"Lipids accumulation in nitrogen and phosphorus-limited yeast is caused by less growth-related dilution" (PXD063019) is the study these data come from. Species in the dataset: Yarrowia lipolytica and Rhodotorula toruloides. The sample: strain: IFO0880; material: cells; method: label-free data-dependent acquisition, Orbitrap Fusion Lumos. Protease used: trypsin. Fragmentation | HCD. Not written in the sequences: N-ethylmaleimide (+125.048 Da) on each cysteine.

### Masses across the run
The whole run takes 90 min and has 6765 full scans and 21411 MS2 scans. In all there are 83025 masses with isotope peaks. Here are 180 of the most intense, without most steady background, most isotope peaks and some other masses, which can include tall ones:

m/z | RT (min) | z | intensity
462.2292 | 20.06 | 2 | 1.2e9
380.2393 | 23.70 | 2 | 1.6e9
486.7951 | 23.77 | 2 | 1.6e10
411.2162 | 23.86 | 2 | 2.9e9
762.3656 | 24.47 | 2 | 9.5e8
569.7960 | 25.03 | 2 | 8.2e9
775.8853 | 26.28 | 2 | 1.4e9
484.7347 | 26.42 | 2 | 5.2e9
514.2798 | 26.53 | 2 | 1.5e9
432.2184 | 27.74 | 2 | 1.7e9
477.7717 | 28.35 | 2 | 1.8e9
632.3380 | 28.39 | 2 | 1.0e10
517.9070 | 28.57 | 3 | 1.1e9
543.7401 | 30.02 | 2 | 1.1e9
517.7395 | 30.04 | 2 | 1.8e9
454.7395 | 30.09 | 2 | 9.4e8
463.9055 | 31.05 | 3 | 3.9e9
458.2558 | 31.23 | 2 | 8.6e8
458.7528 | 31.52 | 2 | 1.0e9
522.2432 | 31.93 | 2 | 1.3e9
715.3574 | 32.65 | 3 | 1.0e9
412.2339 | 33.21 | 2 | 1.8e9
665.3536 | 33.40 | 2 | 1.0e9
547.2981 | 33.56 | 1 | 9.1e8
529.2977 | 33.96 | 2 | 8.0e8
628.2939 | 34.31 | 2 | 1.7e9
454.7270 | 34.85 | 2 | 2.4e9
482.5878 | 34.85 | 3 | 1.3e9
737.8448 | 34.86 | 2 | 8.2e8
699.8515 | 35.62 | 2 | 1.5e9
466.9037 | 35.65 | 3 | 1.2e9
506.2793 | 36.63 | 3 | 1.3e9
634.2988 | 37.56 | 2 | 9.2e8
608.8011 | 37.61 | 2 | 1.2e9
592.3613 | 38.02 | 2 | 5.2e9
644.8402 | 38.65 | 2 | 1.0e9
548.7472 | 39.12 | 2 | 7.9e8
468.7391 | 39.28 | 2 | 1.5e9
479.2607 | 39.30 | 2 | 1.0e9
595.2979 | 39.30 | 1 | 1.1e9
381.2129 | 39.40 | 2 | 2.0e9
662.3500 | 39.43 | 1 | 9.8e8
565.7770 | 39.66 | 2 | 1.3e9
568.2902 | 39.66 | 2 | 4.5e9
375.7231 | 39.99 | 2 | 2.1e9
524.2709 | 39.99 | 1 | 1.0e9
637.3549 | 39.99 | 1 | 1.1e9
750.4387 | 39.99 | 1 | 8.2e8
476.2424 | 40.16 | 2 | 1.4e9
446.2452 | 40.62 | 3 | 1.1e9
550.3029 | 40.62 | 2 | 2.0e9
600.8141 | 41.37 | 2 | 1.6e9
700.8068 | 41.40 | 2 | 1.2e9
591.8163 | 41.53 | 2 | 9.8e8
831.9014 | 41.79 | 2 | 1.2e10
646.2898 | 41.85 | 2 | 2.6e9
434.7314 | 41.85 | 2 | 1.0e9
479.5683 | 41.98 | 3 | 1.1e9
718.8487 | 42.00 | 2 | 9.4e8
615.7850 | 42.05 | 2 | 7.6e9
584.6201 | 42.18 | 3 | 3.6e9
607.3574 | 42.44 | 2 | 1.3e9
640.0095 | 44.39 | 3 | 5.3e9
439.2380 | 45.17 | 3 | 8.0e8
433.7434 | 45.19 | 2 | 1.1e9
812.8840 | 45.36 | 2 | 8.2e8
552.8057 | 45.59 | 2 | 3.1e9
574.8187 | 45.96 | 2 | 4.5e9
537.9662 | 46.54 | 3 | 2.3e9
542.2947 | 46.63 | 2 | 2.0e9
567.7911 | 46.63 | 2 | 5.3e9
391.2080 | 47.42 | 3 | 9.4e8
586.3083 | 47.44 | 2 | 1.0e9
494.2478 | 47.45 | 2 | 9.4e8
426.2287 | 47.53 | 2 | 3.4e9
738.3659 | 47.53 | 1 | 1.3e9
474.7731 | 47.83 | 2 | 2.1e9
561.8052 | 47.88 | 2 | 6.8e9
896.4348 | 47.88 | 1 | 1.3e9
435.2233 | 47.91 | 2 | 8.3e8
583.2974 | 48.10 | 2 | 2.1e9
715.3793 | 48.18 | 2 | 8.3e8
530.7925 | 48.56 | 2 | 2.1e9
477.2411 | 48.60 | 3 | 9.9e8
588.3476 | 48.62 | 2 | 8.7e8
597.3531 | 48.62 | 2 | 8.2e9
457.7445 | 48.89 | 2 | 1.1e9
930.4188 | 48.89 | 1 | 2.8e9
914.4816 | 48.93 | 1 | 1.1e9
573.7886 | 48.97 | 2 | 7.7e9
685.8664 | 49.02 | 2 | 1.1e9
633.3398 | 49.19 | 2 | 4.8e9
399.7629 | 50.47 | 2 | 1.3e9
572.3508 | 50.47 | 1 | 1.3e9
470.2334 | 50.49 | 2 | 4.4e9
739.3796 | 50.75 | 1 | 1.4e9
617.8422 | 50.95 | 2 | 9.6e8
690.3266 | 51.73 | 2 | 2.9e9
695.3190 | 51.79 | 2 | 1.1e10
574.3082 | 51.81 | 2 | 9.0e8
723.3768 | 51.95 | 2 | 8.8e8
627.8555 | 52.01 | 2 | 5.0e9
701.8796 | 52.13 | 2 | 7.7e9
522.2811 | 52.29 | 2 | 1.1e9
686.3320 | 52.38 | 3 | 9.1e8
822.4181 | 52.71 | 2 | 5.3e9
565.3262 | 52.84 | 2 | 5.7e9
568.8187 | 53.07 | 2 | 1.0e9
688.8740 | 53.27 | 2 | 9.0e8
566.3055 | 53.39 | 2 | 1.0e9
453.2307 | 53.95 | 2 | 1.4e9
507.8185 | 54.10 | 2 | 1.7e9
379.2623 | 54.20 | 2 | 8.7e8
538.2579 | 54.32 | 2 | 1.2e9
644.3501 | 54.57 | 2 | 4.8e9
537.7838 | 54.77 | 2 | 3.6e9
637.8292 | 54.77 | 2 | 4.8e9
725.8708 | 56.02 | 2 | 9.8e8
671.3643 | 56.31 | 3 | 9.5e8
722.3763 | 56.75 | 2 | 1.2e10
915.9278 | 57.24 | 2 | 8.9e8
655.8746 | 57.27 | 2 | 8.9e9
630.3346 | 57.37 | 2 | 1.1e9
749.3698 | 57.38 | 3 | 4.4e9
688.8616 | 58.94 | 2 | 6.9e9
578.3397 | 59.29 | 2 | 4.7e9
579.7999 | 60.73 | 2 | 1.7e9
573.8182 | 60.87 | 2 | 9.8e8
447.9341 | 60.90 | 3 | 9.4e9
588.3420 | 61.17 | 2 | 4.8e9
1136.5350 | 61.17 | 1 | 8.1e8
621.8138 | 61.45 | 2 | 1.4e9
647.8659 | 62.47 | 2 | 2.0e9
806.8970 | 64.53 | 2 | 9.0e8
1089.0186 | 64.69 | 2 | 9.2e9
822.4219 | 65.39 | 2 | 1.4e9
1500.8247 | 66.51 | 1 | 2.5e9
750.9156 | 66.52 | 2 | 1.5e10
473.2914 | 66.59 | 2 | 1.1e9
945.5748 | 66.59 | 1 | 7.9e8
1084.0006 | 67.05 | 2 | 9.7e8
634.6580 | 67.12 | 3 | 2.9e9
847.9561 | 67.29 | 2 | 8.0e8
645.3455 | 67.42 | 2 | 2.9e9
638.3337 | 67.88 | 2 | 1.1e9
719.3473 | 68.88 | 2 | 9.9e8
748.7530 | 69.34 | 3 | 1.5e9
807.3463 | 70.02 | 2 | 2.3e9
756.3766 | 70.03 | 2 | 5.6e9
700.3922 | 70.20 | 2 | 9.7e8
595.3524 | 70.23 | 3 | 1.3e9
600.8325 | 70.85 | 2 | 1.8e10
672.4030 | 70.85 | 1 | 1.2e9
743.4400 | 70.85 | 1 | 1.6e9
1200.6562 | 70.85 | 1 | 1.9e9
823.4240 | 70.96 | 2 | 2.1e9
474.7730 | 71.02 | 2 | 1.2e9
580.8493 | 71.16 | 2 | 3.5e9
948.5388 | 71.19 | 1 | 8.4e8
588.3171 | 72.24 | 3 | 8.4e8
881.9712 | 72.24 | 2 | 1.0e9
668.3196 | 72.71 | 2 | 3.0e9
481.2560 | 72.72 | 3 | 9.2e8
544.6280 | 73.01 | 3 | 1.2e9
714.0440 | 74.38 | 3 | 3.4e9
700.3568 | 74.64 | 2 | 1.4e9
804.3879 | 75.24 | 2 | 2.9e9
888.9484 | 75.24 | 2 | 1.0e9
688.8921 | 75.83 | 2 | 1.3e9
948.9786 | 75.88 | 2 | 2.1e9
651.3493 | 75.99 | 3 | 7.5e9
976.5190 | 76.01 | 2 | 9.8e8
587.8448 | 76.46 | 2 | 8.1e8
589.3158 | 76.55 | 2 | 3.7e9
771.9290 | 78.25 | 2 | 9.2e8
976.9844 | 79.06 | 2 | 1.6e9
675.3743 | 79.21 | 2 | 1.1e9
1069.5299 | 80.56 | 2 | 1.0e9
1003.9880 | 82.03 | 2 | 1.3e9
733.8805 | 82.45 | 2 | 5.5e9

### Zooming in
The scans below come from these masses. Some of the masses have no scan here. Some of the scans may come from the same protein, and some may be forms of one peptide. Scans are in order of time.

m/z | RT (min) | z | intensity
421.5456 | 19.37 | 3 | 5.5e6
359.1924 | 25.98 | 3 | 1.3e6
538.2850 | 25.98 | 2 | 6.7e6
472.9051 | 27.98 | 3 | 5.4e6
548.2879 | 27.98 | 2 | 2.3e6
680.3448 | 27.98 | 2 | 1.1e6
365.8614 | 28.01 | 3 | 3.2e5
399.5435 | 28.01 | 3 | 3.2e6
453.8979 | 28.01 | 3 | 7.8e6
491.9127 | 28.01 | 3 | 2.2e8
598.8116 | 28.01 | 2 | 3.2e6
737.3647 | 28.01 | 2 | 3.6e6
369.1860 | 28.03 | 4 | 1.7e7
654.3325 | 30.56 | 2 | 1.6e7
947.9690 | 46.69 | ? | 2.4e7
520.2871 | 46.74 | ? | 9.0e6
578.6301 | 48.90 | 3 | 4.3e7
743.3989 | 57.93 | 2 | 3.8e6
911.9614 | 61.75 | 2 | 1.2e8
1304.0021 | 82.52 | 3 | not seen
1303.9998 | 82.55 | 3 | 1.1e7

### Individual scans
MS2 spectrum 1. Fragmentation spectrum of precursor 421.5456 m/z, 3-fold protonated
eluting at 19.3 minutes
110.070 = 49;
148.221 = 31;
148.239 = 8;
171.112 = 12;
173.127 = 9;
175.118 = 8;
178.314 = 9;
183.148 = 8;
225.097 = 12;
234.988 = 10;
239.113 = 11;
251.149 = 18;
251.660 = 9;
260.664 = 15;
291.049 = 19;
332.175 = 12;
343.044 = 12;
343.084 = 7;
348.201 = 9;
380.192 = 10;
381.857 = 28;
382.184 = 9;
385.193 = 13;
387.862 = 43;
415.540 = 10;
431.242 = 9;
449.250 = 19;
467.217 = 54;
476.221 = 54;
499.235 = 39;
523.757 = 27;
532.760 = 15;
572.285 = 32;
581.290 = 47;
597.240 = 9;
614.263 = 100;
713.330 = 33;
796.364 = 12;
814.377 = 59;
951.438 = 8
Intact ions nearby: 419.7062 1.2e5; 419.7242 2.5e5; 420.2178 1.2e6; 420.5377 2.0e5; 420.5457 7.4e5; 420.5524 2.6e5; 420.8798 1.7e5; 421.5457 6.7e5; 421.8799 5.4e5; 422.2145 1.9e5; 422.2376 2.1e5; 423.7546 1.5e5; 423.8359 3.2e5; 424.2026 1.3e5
Interpretation: TPLHTVDNH[+15.9949]GR
Est. probability: 0.75
Source protein: Glutamate-rich WD repeat-containing protein 1 (FGENESH: predicted gene_5.349, A0A0K3CDG0), if the peptide is right
Labelled peaks:
imm(H) 110.070
a2 171.112
y1 175.118
int(HT) 239.113
int(LH) 251.149
int(PLH) 348.201
y3 385.193
y10(3+) 387.862
prec-H2O(3+) 415.540
b4-H2O 431.242
b4 449.250
y8-H2O(2+) 467.217
y8(2+) 476.221
y4 499.235
y9-H2O(2+) 523.757
y9(2+) 532.760
y10-H2O(2+) 572.285
y10(2+) 581.290
y5-NH3 597.240
y5 614.263
y6 713.330
y7-H2O 796.364
y7 814.377
y8 951.438

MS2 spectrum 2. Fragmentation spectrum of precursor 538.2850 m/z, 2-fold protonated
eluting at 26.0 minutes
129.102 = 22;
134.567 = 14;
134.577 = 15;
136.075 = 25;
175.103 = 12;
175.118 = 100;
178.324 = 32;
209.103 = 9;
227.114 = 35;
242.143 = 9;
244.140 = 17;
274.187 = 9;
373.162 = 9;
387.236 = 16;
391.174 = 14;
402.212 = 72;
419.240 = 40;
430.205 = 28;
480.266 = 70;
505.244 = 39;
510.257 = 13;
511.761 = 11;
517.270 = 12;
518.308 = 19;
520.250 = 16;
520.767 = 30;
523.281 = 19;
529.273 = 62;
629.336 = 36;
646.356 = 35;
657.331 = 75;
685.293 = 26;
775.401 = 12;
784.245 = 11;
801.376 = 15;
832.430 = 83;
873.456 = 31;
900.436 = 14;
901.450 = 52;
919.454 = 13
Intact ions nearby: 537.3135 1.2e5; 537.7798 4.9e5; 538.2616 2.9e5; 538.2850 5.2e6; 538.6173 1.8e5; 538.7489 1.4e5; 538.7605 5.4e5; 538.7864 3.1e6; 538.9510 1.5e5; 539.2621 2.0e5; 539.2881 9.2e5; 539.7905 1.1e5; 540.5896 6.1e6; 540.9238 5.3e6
Interpretation: SRGEQVPFR
Est. probability: 0.99
Source protein: BY PROTMAP: gi|472581146|gb|EMS18895.1| MFS transporter, monocarboxylic acid transporter [Rhodosporidium toruloides NP11] gi|647402791|emb|CDR48992.1| RHTO0S22e00804g1_1 [Rhodosporidium toruloides] (FGENESH: predicted gene_15.179, A0A0K3CQQ4)
Labelled peaks:
y1 175.118
b2-NH3 227.114
b2 244.140
y3-NH3 402.212
y3 419.240
b4 430.205
y4 518.308
y5-NH3 629.336
b6 657.331
y6 775.401
y7 832.430
a8 873.456
b8 901.450

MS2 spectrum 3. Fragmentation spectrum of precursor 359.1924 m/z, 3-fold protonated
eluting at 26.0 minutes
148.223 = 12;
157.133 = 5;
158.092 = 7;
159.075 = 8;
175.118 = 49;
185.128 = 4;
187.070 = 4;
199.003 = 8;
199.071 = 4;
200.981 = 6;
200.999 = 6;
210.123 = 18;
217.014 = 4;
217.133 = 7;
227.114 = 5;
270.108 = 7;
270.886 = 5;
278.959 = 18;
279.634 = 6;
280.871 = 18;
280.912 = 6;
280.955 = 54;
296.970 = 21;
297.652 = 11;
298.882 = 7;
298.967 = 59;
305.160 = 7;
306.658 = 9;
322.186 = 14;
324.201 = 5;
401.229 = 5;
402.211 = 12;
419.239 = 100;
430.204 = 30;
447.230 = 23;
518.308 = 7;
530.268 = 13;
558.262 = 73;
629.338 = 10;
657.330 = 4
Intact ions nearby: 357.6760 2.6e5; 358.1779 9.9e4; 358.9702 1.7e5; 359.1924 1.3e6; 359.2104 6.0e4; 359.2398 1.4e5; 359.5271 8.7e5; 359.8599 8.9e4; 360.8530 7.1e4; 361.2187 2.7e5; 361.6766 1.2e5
Same neutral mass as scan 2, in a different charge state and at about the same time. Shared peaks include that scan's b4, b6, y1, y3 and y4.
Interpretation: SRGEQVPFR
Est. probability: 0.99
Source protein: BY PROTMAP: gi|472581146|gb|EMS18895.1| MFS transporter, monocarboxylic acid transporter [Rhodosporidium toruloides NP11] gi|647402791|emb|CDR48992.1| RHTO0S22e00804g1_1 [Rhodosporidium toruloides] (FGENESH: predicted gene_15.179, A0A0K3CQQ4)
Labelled peaks:
y1-NH3 158.092
int(GE-CO) 159.075
y1 175.118
int(GE) 187.070
y3(2+) 210.123
b2-NH3 227.114
b5(2+) 279.634
y2-NH3 305.160
y2 322.186
y3-H2O 401.229
y3-NH3 402.211
y3 419.239
b4 430.204
y4 518.308
a5 530.268
b5 558.262
y5-NH3 629.338
b6 657.330

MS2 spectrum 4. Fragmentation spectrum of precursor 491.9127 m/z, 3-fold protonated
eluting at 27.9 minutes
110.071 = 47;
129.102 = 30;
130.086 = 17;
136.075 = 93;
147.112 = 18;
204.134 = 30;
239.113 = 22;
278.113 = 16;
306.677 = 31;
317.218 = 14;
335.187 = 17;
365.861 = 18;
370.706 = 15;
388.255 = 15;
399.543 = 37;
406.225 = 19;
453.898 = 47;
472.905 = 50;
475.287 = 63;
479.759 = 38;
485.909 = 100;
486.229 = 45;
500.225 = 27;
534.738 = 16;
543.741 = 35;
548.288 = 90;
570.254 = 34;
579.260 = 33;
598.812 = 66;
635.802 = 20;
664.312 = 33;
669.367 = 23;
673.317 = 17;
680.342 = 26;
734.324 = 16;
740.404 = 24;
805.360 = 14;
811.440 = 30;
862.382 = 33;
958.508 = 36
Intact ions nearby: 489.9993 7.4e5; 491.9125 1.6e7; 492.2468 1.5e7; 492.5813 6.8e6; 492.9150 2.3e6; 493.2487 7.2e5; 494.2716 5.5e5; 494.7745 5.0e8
Interpretation: GGYTHFAAGHSALGK
Est. probability: 0.99
Source protein: Probable electron transfer flavoprotein subunit alpha (RHTO0S_09e00166g, A0A061BB11)
Labelled peaks:
imm(H) 110.071
y1-H2O 129.102
y1-NH3 130.086
imm(Y) 136.075
y1 147.112
y2 204.134
int(TH) 239.113
b3 278.113
y6(2+) 306.677
y3 317.218
y7(2+) 335.187
y8(2+) 370.706
y4 388.255
y12(3+) 399.543
y9(2+) 406.225
y13(3+) 453.898
y14(3+) 472.905
y5 475.287
y10(2+) 479.759
prec-H2O(3+) 485.909
b10(2+) 500.225
b11-H2O(2+) 534.738
b11(2+) 543.741
y11(2+) 548.288
b12-H2O(2+) 570.254
b12(2+) 579.260
y12(2+) 598.812
b13(2+) 635.802
b14(2+) 664.312
y7 669.367
y13(2+) 680.342
b7 734.324
y8 740.404
b8 805.360
y9 811.440
b9 862.382
y10 958.508

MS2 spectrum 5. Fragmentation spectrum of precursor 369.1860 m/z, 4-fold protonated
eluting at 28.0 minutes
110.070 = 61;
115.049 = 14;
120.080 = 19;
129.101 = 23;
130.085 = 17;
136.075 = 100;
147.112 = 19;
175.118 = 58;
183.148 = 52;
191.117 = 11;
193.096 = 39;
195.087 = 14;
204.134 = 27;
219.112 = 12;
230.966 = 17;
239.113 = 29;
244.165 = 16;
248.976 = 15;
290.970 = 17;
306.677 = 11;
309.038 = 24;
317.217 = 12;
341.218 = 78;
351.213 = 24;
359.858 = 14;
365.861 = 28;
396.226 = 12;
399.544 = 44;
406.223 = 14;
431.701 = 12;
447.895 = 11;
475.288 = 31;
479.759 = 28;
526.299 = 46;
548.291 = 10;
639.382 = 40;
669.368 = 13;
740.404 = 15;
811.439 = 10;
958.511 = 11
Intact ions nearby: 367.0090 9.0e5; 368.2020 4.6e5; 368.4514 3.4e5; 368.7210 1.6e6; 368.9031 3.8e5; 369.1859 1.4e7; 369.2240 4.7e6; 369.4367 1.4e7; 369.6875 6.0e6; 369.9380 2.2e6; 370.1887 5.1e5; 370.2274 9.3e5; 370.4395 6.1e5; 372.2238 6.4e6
Same neutral mass as scan 4, at another charge and at about the same time. Recurring here: that scan's y7, y8, y9, y9(2+), y10, y10(2+), y11(2+) and y12(3+).
Interpretation: GGYTHFAAGHSALGK
Est. probability: 0.99
Source protein: Probable electron transfer flavoprotein subunit alpha (RHTO0S_09e00166g, A0A061BB11)
Labelled peaks:
imm(H) 110.070
b2 115.049
imm(F) 120.080
y1-H2O 129.101
y1-NH3 130.085
imm(Y) 136.075
y1 147.112
int(FA-CO) 191.117
int(GH) 195.087
y2 204.134
int(FA) 219.112
int(TH) 239.113
y6(2+) 306.677
y3 317.217
y11(3+) 365.861
y12(3+) 399.544
y9(2+) 406.223
b9(2+) 431.701
y5 475.288
y10(2+) 479.759
y11(2+) 548.291
y7 669.368
y8 740.404
y9 811.439
y10 958.511

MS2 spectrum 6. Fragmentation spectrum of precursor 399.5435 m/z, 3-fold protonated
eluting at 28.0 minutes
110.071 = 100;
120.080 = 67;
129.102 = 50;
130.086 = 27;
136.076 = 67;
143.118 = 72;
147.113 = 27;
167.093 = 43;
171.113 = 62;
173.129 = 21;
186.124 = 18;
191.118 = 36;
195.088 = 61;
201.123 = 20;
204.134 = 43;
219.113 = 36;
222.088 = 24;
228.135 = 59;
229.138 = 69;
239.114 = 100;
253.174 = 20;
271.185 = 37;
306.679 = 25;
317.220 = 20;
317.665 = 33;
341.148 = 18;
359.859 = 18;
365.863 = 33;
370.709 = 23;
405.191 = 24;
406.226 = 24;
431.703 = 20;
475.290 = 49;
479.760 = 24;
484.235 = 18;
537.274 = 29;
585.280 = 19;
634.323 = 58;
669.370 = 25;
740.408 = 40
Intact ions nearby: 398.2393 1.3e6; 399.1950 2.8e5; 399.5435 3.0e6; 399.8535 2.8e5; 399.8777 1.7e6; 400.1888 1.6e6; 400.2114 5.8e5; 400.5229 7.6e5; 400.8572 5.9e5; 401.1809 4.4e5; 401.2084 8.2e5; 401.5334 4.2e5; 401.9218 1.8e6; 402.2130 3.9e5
Relative to scan 5, the neutral mass is about 277.11 Da lighter. The two peak together, so the shorter may have broken off the longer in the ion source. The peaks in common include that scan's y3, y5, y6(2+), y7, y8, y9(2+), y10(2+) and y11(3+).
Interpretation: THFAAGHSALGK
Est. probability: 0.99
Source protein: Probable electron transfer flavoprotein subunit alpha (RHTO0S_09e00166g, A0A061BB11)
Labelled peaks:
imm(H) 110.071
imm(F) 120.080
y1-H2O 129.102
y1-NH3 130.086
int(LG-CO) 143.118
y1 147.113
int(GH-CO) 167.093
int(LG) 171.113
y2-H2O 186.124
int(FA-CO) 191.118
int(GH) 195.088
y2 204.134
int(FA) 219.113
b2 239.114
y6(2+) 306.679
y3 317.220
y11(3+) 365.863
y8(2+) 370.709
b8(2+) 405.191
y9(2+) 406.226
b9-H2O(2+) 431.703
y5 475.290
y10(2+) 479.760
b6 585.280
y7 669.370
y8 740.408

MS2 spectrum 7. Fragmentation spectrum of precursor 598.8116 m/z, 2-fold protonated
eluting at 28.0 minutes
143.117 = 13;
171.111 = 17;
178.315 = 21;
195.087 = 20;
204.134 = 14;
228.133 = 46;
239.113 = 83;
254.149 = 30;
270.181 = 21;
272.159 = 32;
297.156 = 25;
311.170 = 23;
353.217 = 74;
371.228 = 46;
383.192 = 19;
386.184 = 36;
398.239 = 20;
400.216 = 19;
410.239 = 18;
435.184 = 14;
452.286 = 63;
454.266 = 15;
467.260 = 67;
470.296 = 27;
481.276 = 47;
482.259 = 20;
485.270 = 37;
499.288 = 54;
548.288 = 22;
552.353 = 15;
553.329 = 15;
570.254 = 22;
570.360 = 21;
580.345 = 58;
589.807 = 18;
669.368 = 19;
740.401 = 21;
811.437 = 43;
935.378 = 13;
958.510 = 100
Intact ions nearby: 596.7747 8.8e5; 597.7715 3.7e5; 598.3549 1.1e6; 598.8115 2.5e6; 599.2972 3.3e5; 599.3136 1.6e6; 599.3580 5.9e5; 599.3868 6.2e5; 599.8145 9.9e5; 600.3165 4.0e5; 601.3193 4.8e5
The same neutral mass as scan 6, at another charge and at about the same time. The peaks in common include that scan's b2, y2, y7 and y8.
Interpretation: THFAAGHSALGK
Est. probability: 0.99
Source protein: Probable electron transfer flavoprotein subunit alpha (RHTO0S_09e00166g, A0A061BB11)
Labelled peaks:
y2 204.134
b2 239.113
int(SAL-H2O) 254.149
int(SAL) 272.159
y4-NH3 371.228
b3 386.184
y11(2+) 548.288
prec-H2O(2+) 589.807
y7 669.368
y8 740.401
y9 811.437
y10 958.510

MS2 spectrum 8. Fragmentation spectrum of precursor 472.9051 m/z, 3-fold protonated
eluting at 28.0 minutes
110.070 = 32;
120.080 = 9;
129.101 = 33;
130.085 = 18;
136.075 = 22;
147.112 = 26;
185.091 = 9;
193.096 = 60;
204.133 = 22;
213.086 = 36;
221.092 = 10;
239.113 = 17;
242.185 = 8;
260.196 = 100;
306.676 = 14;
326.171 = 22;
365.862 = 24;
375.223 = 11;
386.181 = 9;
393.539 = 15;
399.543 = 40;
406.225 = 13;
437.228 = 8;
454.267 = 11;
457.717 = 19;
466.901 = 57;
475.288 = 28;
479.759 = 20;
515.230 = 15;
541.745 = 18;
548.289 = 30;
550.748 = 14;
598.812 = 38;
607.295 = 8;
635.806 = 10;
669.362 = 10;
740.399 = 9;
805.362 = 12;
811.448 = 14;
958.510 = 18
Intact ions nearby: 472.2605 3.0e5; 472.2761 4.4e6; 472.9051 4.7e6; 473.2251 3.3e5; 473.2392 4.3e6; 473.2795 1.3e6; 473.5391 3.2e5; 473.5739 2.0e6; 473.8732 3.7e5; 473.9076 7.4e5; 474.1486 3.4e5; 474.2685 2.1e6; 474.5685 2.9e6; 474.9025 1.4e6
Against scan 5, the neutral mass is about 57.02 Da lighter. Shared peaks include scan 5's y8, y9, y9(2+), y10, y10(2+), y11(2+), y11(3+) and y12(3+).
Interpretation: GYTHFAAGHSALGK
Est. probability: 0.99
Source protein: Probable electron transfer flavoprotein subunit alpha (RHTO0S_09e00166g, A0A061BB11)
Labelled peaks:
imm(H) 110.070
imm(F) 120.080
y1-H2O 129.101
y1-NH3 130.085
imm(Y) 136.075
y1 147.112
a2 193.096
y2 204.133
b2 221.092
int(TH) 239.113
y6(2+) 306.676
y11(3+) 365.862
int(THF) 386.181
y12(3+) 399.543
y9(2+) 406.225
prec-H2O(3+) 466.901
y5 475.288
y10(2+) 479.759
b10(2+) 515.230
b11-H2O(2+) 541.745
y11(2+) 548.289
b11(2+) 550.748
y12(2+) 598.812
b12(2+) 607.295
b13(2+) 635.806
y7 669.362
y8 740.399
b8 805.362
y9 811.448
y10 958.510

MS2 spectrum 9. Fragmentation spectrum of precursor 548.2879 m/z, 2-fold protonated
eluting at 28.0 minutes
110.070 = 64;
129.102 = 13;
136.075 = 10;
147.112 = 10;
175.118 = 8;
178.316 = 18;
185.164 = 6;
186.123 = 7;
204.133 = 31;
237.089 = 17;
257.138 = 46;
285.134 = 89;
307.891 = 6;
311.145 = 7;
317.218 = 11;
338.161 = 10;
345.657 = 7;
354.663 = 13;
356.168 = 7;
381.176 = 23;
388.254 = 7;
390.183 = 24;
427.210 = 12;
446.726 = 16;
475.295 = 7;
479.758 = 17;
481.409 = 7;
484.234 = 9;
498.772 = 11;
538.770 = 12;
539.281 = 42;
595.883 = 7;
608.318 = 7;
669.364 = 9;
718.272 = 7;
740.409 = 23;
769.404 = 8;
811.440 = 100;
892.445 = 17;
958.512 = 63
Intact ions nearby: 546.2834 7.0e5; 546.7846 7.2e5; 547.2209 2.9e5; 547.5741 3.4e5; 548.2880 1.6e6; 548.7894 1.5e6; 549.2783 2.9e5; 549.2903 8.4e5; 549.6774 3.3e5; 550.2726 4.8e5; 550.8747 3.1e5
Relative to scan 7, this peptide measures about 101.05 Da lighter. The two peak together, so the shorter may have broken off the longer in the ion source. The peaks in common include scan 7's y2, y7, y8, y9 and y10. Shifted by that mass: that scan's b3 to 285.134 (b2 here).
Interpretation: HFAAGHSALGK
Est. probability: 0.99
Source protein: Probable electron transfer flavoprotein subunit alpha (RHTO0S_09e00166g, A0A061BB11)
Labelled peaks:
imm(H) 110.070
y1-H2O 129.102
y1 147.112
y2-H2O 186.123
y2 204.133
a2 257.138
b2 285.134
b6(2+) 311.145
y3 317.218
b3-H2O 338.161
b7-H2O(2+) 345.657
b7(2+) 354.663
b3 356.168
b8-H2O(2+) 381.176
y4 388.254
b8(2+) 390.183
b4 427.210
b9(2+) 446.726
y5 475.295
y10(2+) 479.758
b5 484.234
prec-H2O(2+) 539.281
y7 669.364
y8 740.409
y9 811.440
b9 892.445
y10 958.512

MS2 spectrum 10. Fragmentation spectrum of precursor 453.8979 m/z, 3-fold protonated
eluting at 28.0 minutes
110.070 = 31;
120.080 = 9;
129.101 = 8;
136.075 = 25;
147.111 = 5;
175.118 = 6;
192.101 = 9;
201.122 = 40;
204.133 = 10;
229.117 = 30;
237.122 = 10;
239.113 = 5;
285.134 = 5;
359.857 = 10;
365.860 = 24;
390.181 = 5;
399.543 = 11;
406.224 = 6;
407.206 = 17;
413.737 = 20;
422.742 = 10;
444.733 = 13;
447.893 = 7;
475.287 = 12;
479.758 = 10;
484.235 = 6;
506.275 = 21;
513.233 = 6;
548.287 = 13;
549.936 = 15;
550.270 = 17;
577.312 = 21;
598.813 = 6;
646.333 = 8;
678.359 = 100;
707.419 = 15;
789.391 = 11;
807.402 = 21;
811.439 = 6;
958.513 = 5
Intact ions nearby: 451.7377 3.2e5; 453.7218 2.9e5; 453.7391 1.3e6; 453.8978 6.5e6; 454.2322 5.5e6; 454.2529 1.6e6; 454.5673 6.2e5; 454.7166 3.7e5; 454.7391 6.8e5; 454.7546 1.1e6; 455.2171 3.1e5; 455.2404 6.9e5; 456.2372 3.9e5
Against scan 8, this peptide measures about 57.02 Da lighter. The two peak together, so the shorter may have broken off the longer in the ion source. Shared peaks include scan 8's y9, y9(2+), y10, y10(2+), y11(2+), y11(3+), y12(2+) and y12(3+).
Interpretation: YTHFAAGHSALGK
Est. probability: 0.99
Source protein: Probable electron transfer flavoprotein subunit alpha (RHTO0S_09e00166g, A0A061BB11)
Labelled peaks:
imm(H) 110.070
imm(F) 120.080
y1-H2O 129.101
imm(Y) 136.075
y1 147.111
y2 204.133
a2 237.122
y11(3+) 365.860
y12(3+) 399.543
y9(2+) 406.224
prec-H2O(3+) 447.893
y5 475.287
y10(2+) 479.758
b10-H2O(2+) 513.233
y11(2+) 548.287
y12(2+) 598.813
y9 811.439
y10 958.513

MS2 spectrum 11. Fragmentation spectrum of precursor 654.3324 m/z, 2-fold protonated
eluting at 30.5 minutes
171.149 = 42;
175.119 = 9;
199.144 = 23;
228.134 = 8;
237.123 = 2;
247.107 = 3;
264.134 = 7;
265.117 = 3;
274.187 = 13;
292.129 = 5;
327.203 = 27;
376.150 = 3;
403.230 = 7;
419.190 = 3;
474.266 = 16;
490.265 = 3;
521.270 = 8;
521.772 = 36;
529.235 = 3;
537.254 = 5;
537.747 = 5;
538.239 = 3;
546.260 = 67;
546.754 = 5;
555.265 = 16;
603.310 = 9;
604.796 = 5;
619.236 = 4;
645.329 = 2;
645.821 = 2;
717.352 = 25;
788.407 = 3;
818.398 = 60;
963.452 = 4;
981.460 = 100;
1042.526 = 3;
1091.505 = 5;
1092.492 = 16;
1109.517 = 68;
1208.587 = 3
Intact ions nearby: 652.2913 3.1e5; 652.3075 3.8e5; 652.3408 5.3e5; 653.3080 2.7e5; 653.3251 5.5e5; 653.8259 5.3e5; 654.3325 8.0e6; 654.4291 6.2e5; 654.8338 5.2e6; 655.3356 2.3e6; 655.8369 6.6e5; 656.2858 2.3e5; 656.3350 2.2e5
Interpretation: VVQYTNEAEVR
Est. probability: 0.99
Source protein: tRNA(His) guanylyltransferase (FGENESH: predicted gene_5.386, A0A0K3CEK6)
Labelled peaks:
a2 171.149
y1 175.119
b2 199.144
int(VQ) 228.134
int(YT-CO) 237.123
int(YT-H2O) 247.107
int(QY-CO) 264.134
int(YT) 265.117
y2 274.187
int(QY) 292.129
b3 327.203
y3 403.230
y4 474.266
b4 490.265
y9-H2O(2+) 546.260
y9-NH3(2+) 546.754
y9(2+) 555.265
y5 603.310
y10(2+) 604.796
prec-H2O(2+) 645.329
prec-NH3(2+) 645.821
y6 717.352
y7 818.398
y8-H2O 963.452
y8 981.460
y9-H2O 1091.505
y9-NH3 1092.492
y9 1109.517
y10 1208.587

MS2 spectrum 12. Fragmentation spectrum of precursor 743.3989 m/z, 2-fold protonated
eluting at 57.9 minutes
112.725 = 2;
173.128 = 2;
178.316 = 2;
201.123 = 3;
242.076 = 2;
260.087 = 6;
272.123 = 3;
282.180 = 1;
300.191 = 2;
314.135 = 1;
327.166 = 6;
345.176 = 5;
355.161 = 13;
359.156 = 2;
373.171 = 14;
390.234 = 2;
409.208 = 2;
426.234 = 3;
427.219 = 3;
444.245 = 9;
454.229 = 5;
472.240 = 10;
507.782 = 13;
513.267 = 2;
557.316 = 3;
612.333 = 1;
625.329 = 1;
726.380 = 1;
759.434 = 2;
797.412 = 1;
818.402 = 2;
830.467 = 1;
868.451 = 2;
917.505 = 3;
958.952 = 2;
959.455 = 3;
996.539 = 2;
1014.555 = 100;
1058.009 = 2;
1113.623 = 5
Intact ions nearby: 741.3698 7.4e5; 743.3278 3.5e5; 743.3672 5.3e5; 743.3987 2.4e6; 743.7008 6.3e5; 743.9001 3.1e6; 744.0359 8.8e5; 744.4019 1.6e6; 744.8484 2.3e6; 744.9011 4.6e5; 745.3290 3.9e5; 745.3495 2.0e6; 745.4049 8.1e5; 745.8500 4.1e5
Interpretation: GDSLVPSAANAITAAK
Est. probability: 0.90
Source protein: Probable electron transfer flavoprotein subunit alpha (RHTO0S_09e00166g, A0A061BB11)
Labelled peaks:
y2-NH3 201.123
b3-H2O 242.076
b3 260.087
int(SLV-H2O) 282.180
int(SLV) 300.191
int(PSAA) 327.166
a4 345.176
b4-H2O 355.161
b4 373.171
y4 390.234
a5 444.245
b5-H2O 454.229
b5 472.240
y11(2+) 507.782
y12(2+) 557.316
y8 759.434
y9 830.467
y10 917.505
y11-H2O 996.539
y11 1014.555
y12 1113.623

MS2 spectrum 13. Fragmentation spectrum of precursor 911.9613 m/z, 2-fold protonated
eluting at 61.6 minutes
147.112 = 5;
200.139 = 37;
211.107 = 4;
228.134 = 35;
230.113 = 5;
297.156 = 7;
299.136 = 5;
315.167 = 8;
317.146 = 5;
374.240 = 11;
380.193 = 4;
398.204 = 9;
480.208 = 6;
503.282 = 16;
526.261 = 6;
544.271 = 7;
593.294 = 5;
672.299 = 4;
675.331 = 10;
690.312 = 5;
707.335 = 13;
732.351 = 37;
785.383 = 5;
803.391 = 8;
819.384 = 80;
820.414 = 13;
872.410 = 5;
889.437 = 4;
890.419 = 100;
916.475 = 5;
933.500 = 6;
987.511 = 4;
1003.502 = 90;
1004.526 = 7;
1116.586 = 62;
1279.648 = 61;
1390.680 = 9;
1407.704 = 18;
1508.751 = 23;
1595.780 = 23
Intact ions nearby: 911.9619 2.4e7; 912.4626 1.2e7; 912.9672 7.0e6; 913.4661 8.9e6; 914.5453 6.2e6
Interpretation: NLSTQYLLASGGDEGGIK
Est. probability: 0.99
Source protein: Glutamate-rich WD repeat-containing protein 1 (FGENESH: predicted gene_5.349, A0A0K3CDG0)
Labelled peaks:
y1 147.112
a2 200.139
b2-NH3 211.107
b2 228.134
int(TQ) 230.113
b3-H2O 297.156
int(STQ-H2O) 299.136
b3 315.167
int(STQ) 317.146
y4 374.240
b4-H2O 398.204
int(STQY) 480.208
y5 503.282
b5-H2O 526.261
b5 544.271
y7 675.331
b6-NH3 690.312
b6 707.335
y8 732.351
b7-NH3 803.391
y9 819.384
b7 820.414
y10-H2O 872.410
y10 890.419
b8-NH3 916.475
b8 933.500
b9-NH3 987.511
y11 1003.502
b9 1004.526
y12 1116.586
y13 1279.648
y14-NH3 1390.680
y14 1407.704
y15 1508.751
y16 1595.780

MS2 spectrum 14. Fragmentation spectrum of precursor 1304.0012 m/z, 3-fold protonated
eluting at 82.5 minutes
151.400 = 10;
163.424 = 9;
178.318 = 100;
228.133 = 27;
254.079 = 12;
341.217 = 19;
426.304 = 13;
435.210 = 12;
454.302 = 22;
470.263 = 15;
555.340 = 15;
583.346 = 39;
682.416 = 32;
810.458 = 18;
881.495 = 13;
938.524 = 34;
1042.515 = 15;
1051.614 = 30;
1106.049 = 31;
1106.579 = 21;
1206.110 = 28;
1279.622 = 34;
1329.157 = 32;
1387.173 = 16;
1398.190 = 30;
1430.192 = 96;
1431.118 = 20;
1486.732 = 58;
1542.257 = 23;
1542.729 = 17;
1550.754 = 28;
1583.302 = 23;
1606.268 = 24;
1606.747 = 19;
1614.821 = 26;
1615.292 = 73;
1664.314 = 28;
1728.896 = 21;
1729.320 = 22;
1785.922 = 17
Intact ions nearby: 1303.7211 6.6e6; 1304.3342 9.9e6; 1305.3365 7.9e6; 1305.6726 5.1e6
Interpretation: VAGLLEVQQISDVM[+15.9949]SIQDENTFTRPVYAGNAISTVK
Est. probability: 0.90
Source protein: Probable electron transfer flavoprotein subunit alpha (RHTO0S_09e00166g, A0A061BB11)
Labelled peaks:
b3 228.133
b4 341.217
a5 426.304
b5 454.302
int(LEVQ) 470.263
b6 583.346
b7 682.416
b8 810.458
b9 938.524
b10 1051.614
y20(2+) 1106.049
y22(2+) 1206.110
y23(2+) 1279.622
y24(2+) 1329.157
y26-CH4SO(2+) 1398.190
y26(2+) 1430.192
y27(2+) 1486.732
y28-NH3(2+) 1542.257
y28(2+) 1550.754
y29-NH3(2+) 1606.268
y29(2+) 1614.821
y30(2+) 1664.314

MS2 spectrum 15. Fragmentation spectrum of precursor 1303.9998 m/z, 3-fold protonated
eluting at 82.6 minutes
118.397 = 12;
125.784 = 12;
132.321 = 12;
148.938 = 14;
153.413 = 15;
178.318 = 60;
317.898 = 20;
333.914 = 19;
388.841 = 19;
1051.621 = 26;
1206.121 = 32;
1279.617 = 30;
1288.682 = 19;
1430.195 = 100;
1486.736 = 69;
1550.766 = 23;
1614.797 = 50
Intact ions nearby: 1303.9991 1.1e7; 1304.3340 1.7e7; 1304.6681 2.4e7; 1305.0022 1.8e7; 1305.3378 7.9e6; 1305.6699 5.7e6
The same precursor as scan 14 and at about the same time. The peaks in common include that scan's b10, y22(2+), y26(2+), y27(2+), y28(2+) and y29(2+).
Interpretation: VAGLLEVQQISDVM[+15.9949]SIQDENTFTRPVYAGNAISTVK
Est. probability: 0.60
Source protein: Probable electron transfer flavoprotein subunit alpha (RHTO0S_09e00166g, A0A061BB11), if the peptide is right
Labelled peaks:
b10 1051.621
y22(2+) 1206.121
y26(2+) 1430.195
y27(2+) 1486.736
y28(2+) 1550.766
y29(2+) 1614.797

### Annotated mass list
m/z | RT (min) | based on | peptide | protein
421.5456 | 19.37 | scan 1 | TPLHTVDNH[+15.9949]GR (uncertain) | Glutamate-rich WD repeat-containing protein 1 (A0A0K3CDG0), if the peptide is right
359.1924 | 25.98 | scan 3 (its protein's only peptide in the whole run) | SRGEQVPFR | BY PROTMAP: gi|472581146|gb|EMS18895.1| MFS transporter, monocarboxylic acid transporter [Rhodosporidium toruloides NP11] gi|647402791|emb|CDR48992.1| RHTO0S22e00804g1_1 [Rhodosporidium toruloides] (A0A0K3CQQ4) (rests on one peptide)
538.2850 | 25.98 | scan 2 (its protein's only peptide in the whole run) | SRGEQVPFR | BY PROTMAP: gi|472581146|gb|EMS18895.1| MFS transporter, monocarboxylic acid transporter [Rhodosporidium toruloides NP11] gi|647402791|emb|CDR48992.1| RHTO0S22e00804g1_1 [Rhodosporidium toruloides] (A0A0K3CQQ4) (rests on one peptide)
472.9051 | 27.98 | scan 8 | GYTHFAAGHSALGK | Probable electron transfer flavoprotein subunit alpha (A0A061BB11)
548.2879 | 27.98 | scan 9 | HFAAGHSALGK | Probable electron transfer flavoprotein subunit alpha (A0A061BB11)
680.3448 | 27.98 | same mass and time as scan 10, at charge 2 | YTHFAAGHSALGK | Probable electron transfer flavoprotein subunit alpha (A0A061BB11)
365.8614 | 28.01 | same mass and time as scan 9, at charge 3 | HFAAGHSALGK | Probable electron transfer flavoprotein subunit alpha (A0A061BB11)
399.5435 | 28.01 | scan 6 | THFAAGHSALGK | Probable electron transfer flavoprotein subunit alpha (A0A061BB11)
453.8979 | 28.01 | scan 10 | YTHFAAGHSALGK | Probable electron transfer flavoprotein subunit alpha (A0A061BB11)
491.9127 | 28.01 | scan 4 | GGYTHFAAGHSALGK | Probable electron transfer flavoprotein subunit alpha (A0A061BB11)
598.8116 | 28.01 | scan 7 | THFAAGHSALGK | Probable electron transfer flavoprotein subunit alpha (A0A061BB11)
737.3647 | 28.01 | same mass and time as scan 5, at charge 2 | GGYTHFAAGHSALGK | Probable electron transfer flavoprotein subunit alpha (A0A061BB11)
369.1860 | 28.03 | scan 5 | GGYTHFAAGHSALGK | Probable electron transfer flavoprotein subunit alpha (A0A061BB11)
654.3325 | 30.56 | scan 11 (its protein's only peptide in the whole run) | VVQYTNEAEVR | tRNA(His) guanylyltransferase (A0A0K3CEK6) (rests on one peptide)
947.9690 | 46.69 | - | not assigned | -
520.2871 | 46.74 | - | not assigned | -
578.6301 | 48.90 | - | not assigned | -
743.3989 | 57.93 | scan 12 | GDSLVPSAANAITAAK | Probable electron transfer flavoprotein subunit alpha (A0A061BB11)
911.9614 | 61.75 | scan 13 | NLSTQYLLASGGDEGGIK | Glutamate-rich WD repeat-containing protein 1 (A0A0K3CDG0)
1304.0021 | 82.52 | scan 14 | VAGLLEVQQISDVM[+15.9949]SIQDENTFTRPVYAGNAISTVK | Probable electron transfer flavoprotein subunit alpha (A0A061BB11)
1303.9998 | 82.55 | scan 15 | VAGLLEVQQISDVM[+15.9949]SIQDENTFTRPVYAGNAISTVK (uncertain) | Probable electron transfer flavoprotein subunit alpha (A0A061BB11), if the peptide is right

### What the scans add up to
- Scans 4, 5, 6, 7, 8, 9, 10, 12 and 14: 7 peptides of Probable electron transfer flavoprotein subunit alpha (RHTO0S_09e00166g, A0A061BB11). These scans cover residues 36-51, 111-125 and 131-166 of its 345 residues. Scan 15 may belong here too.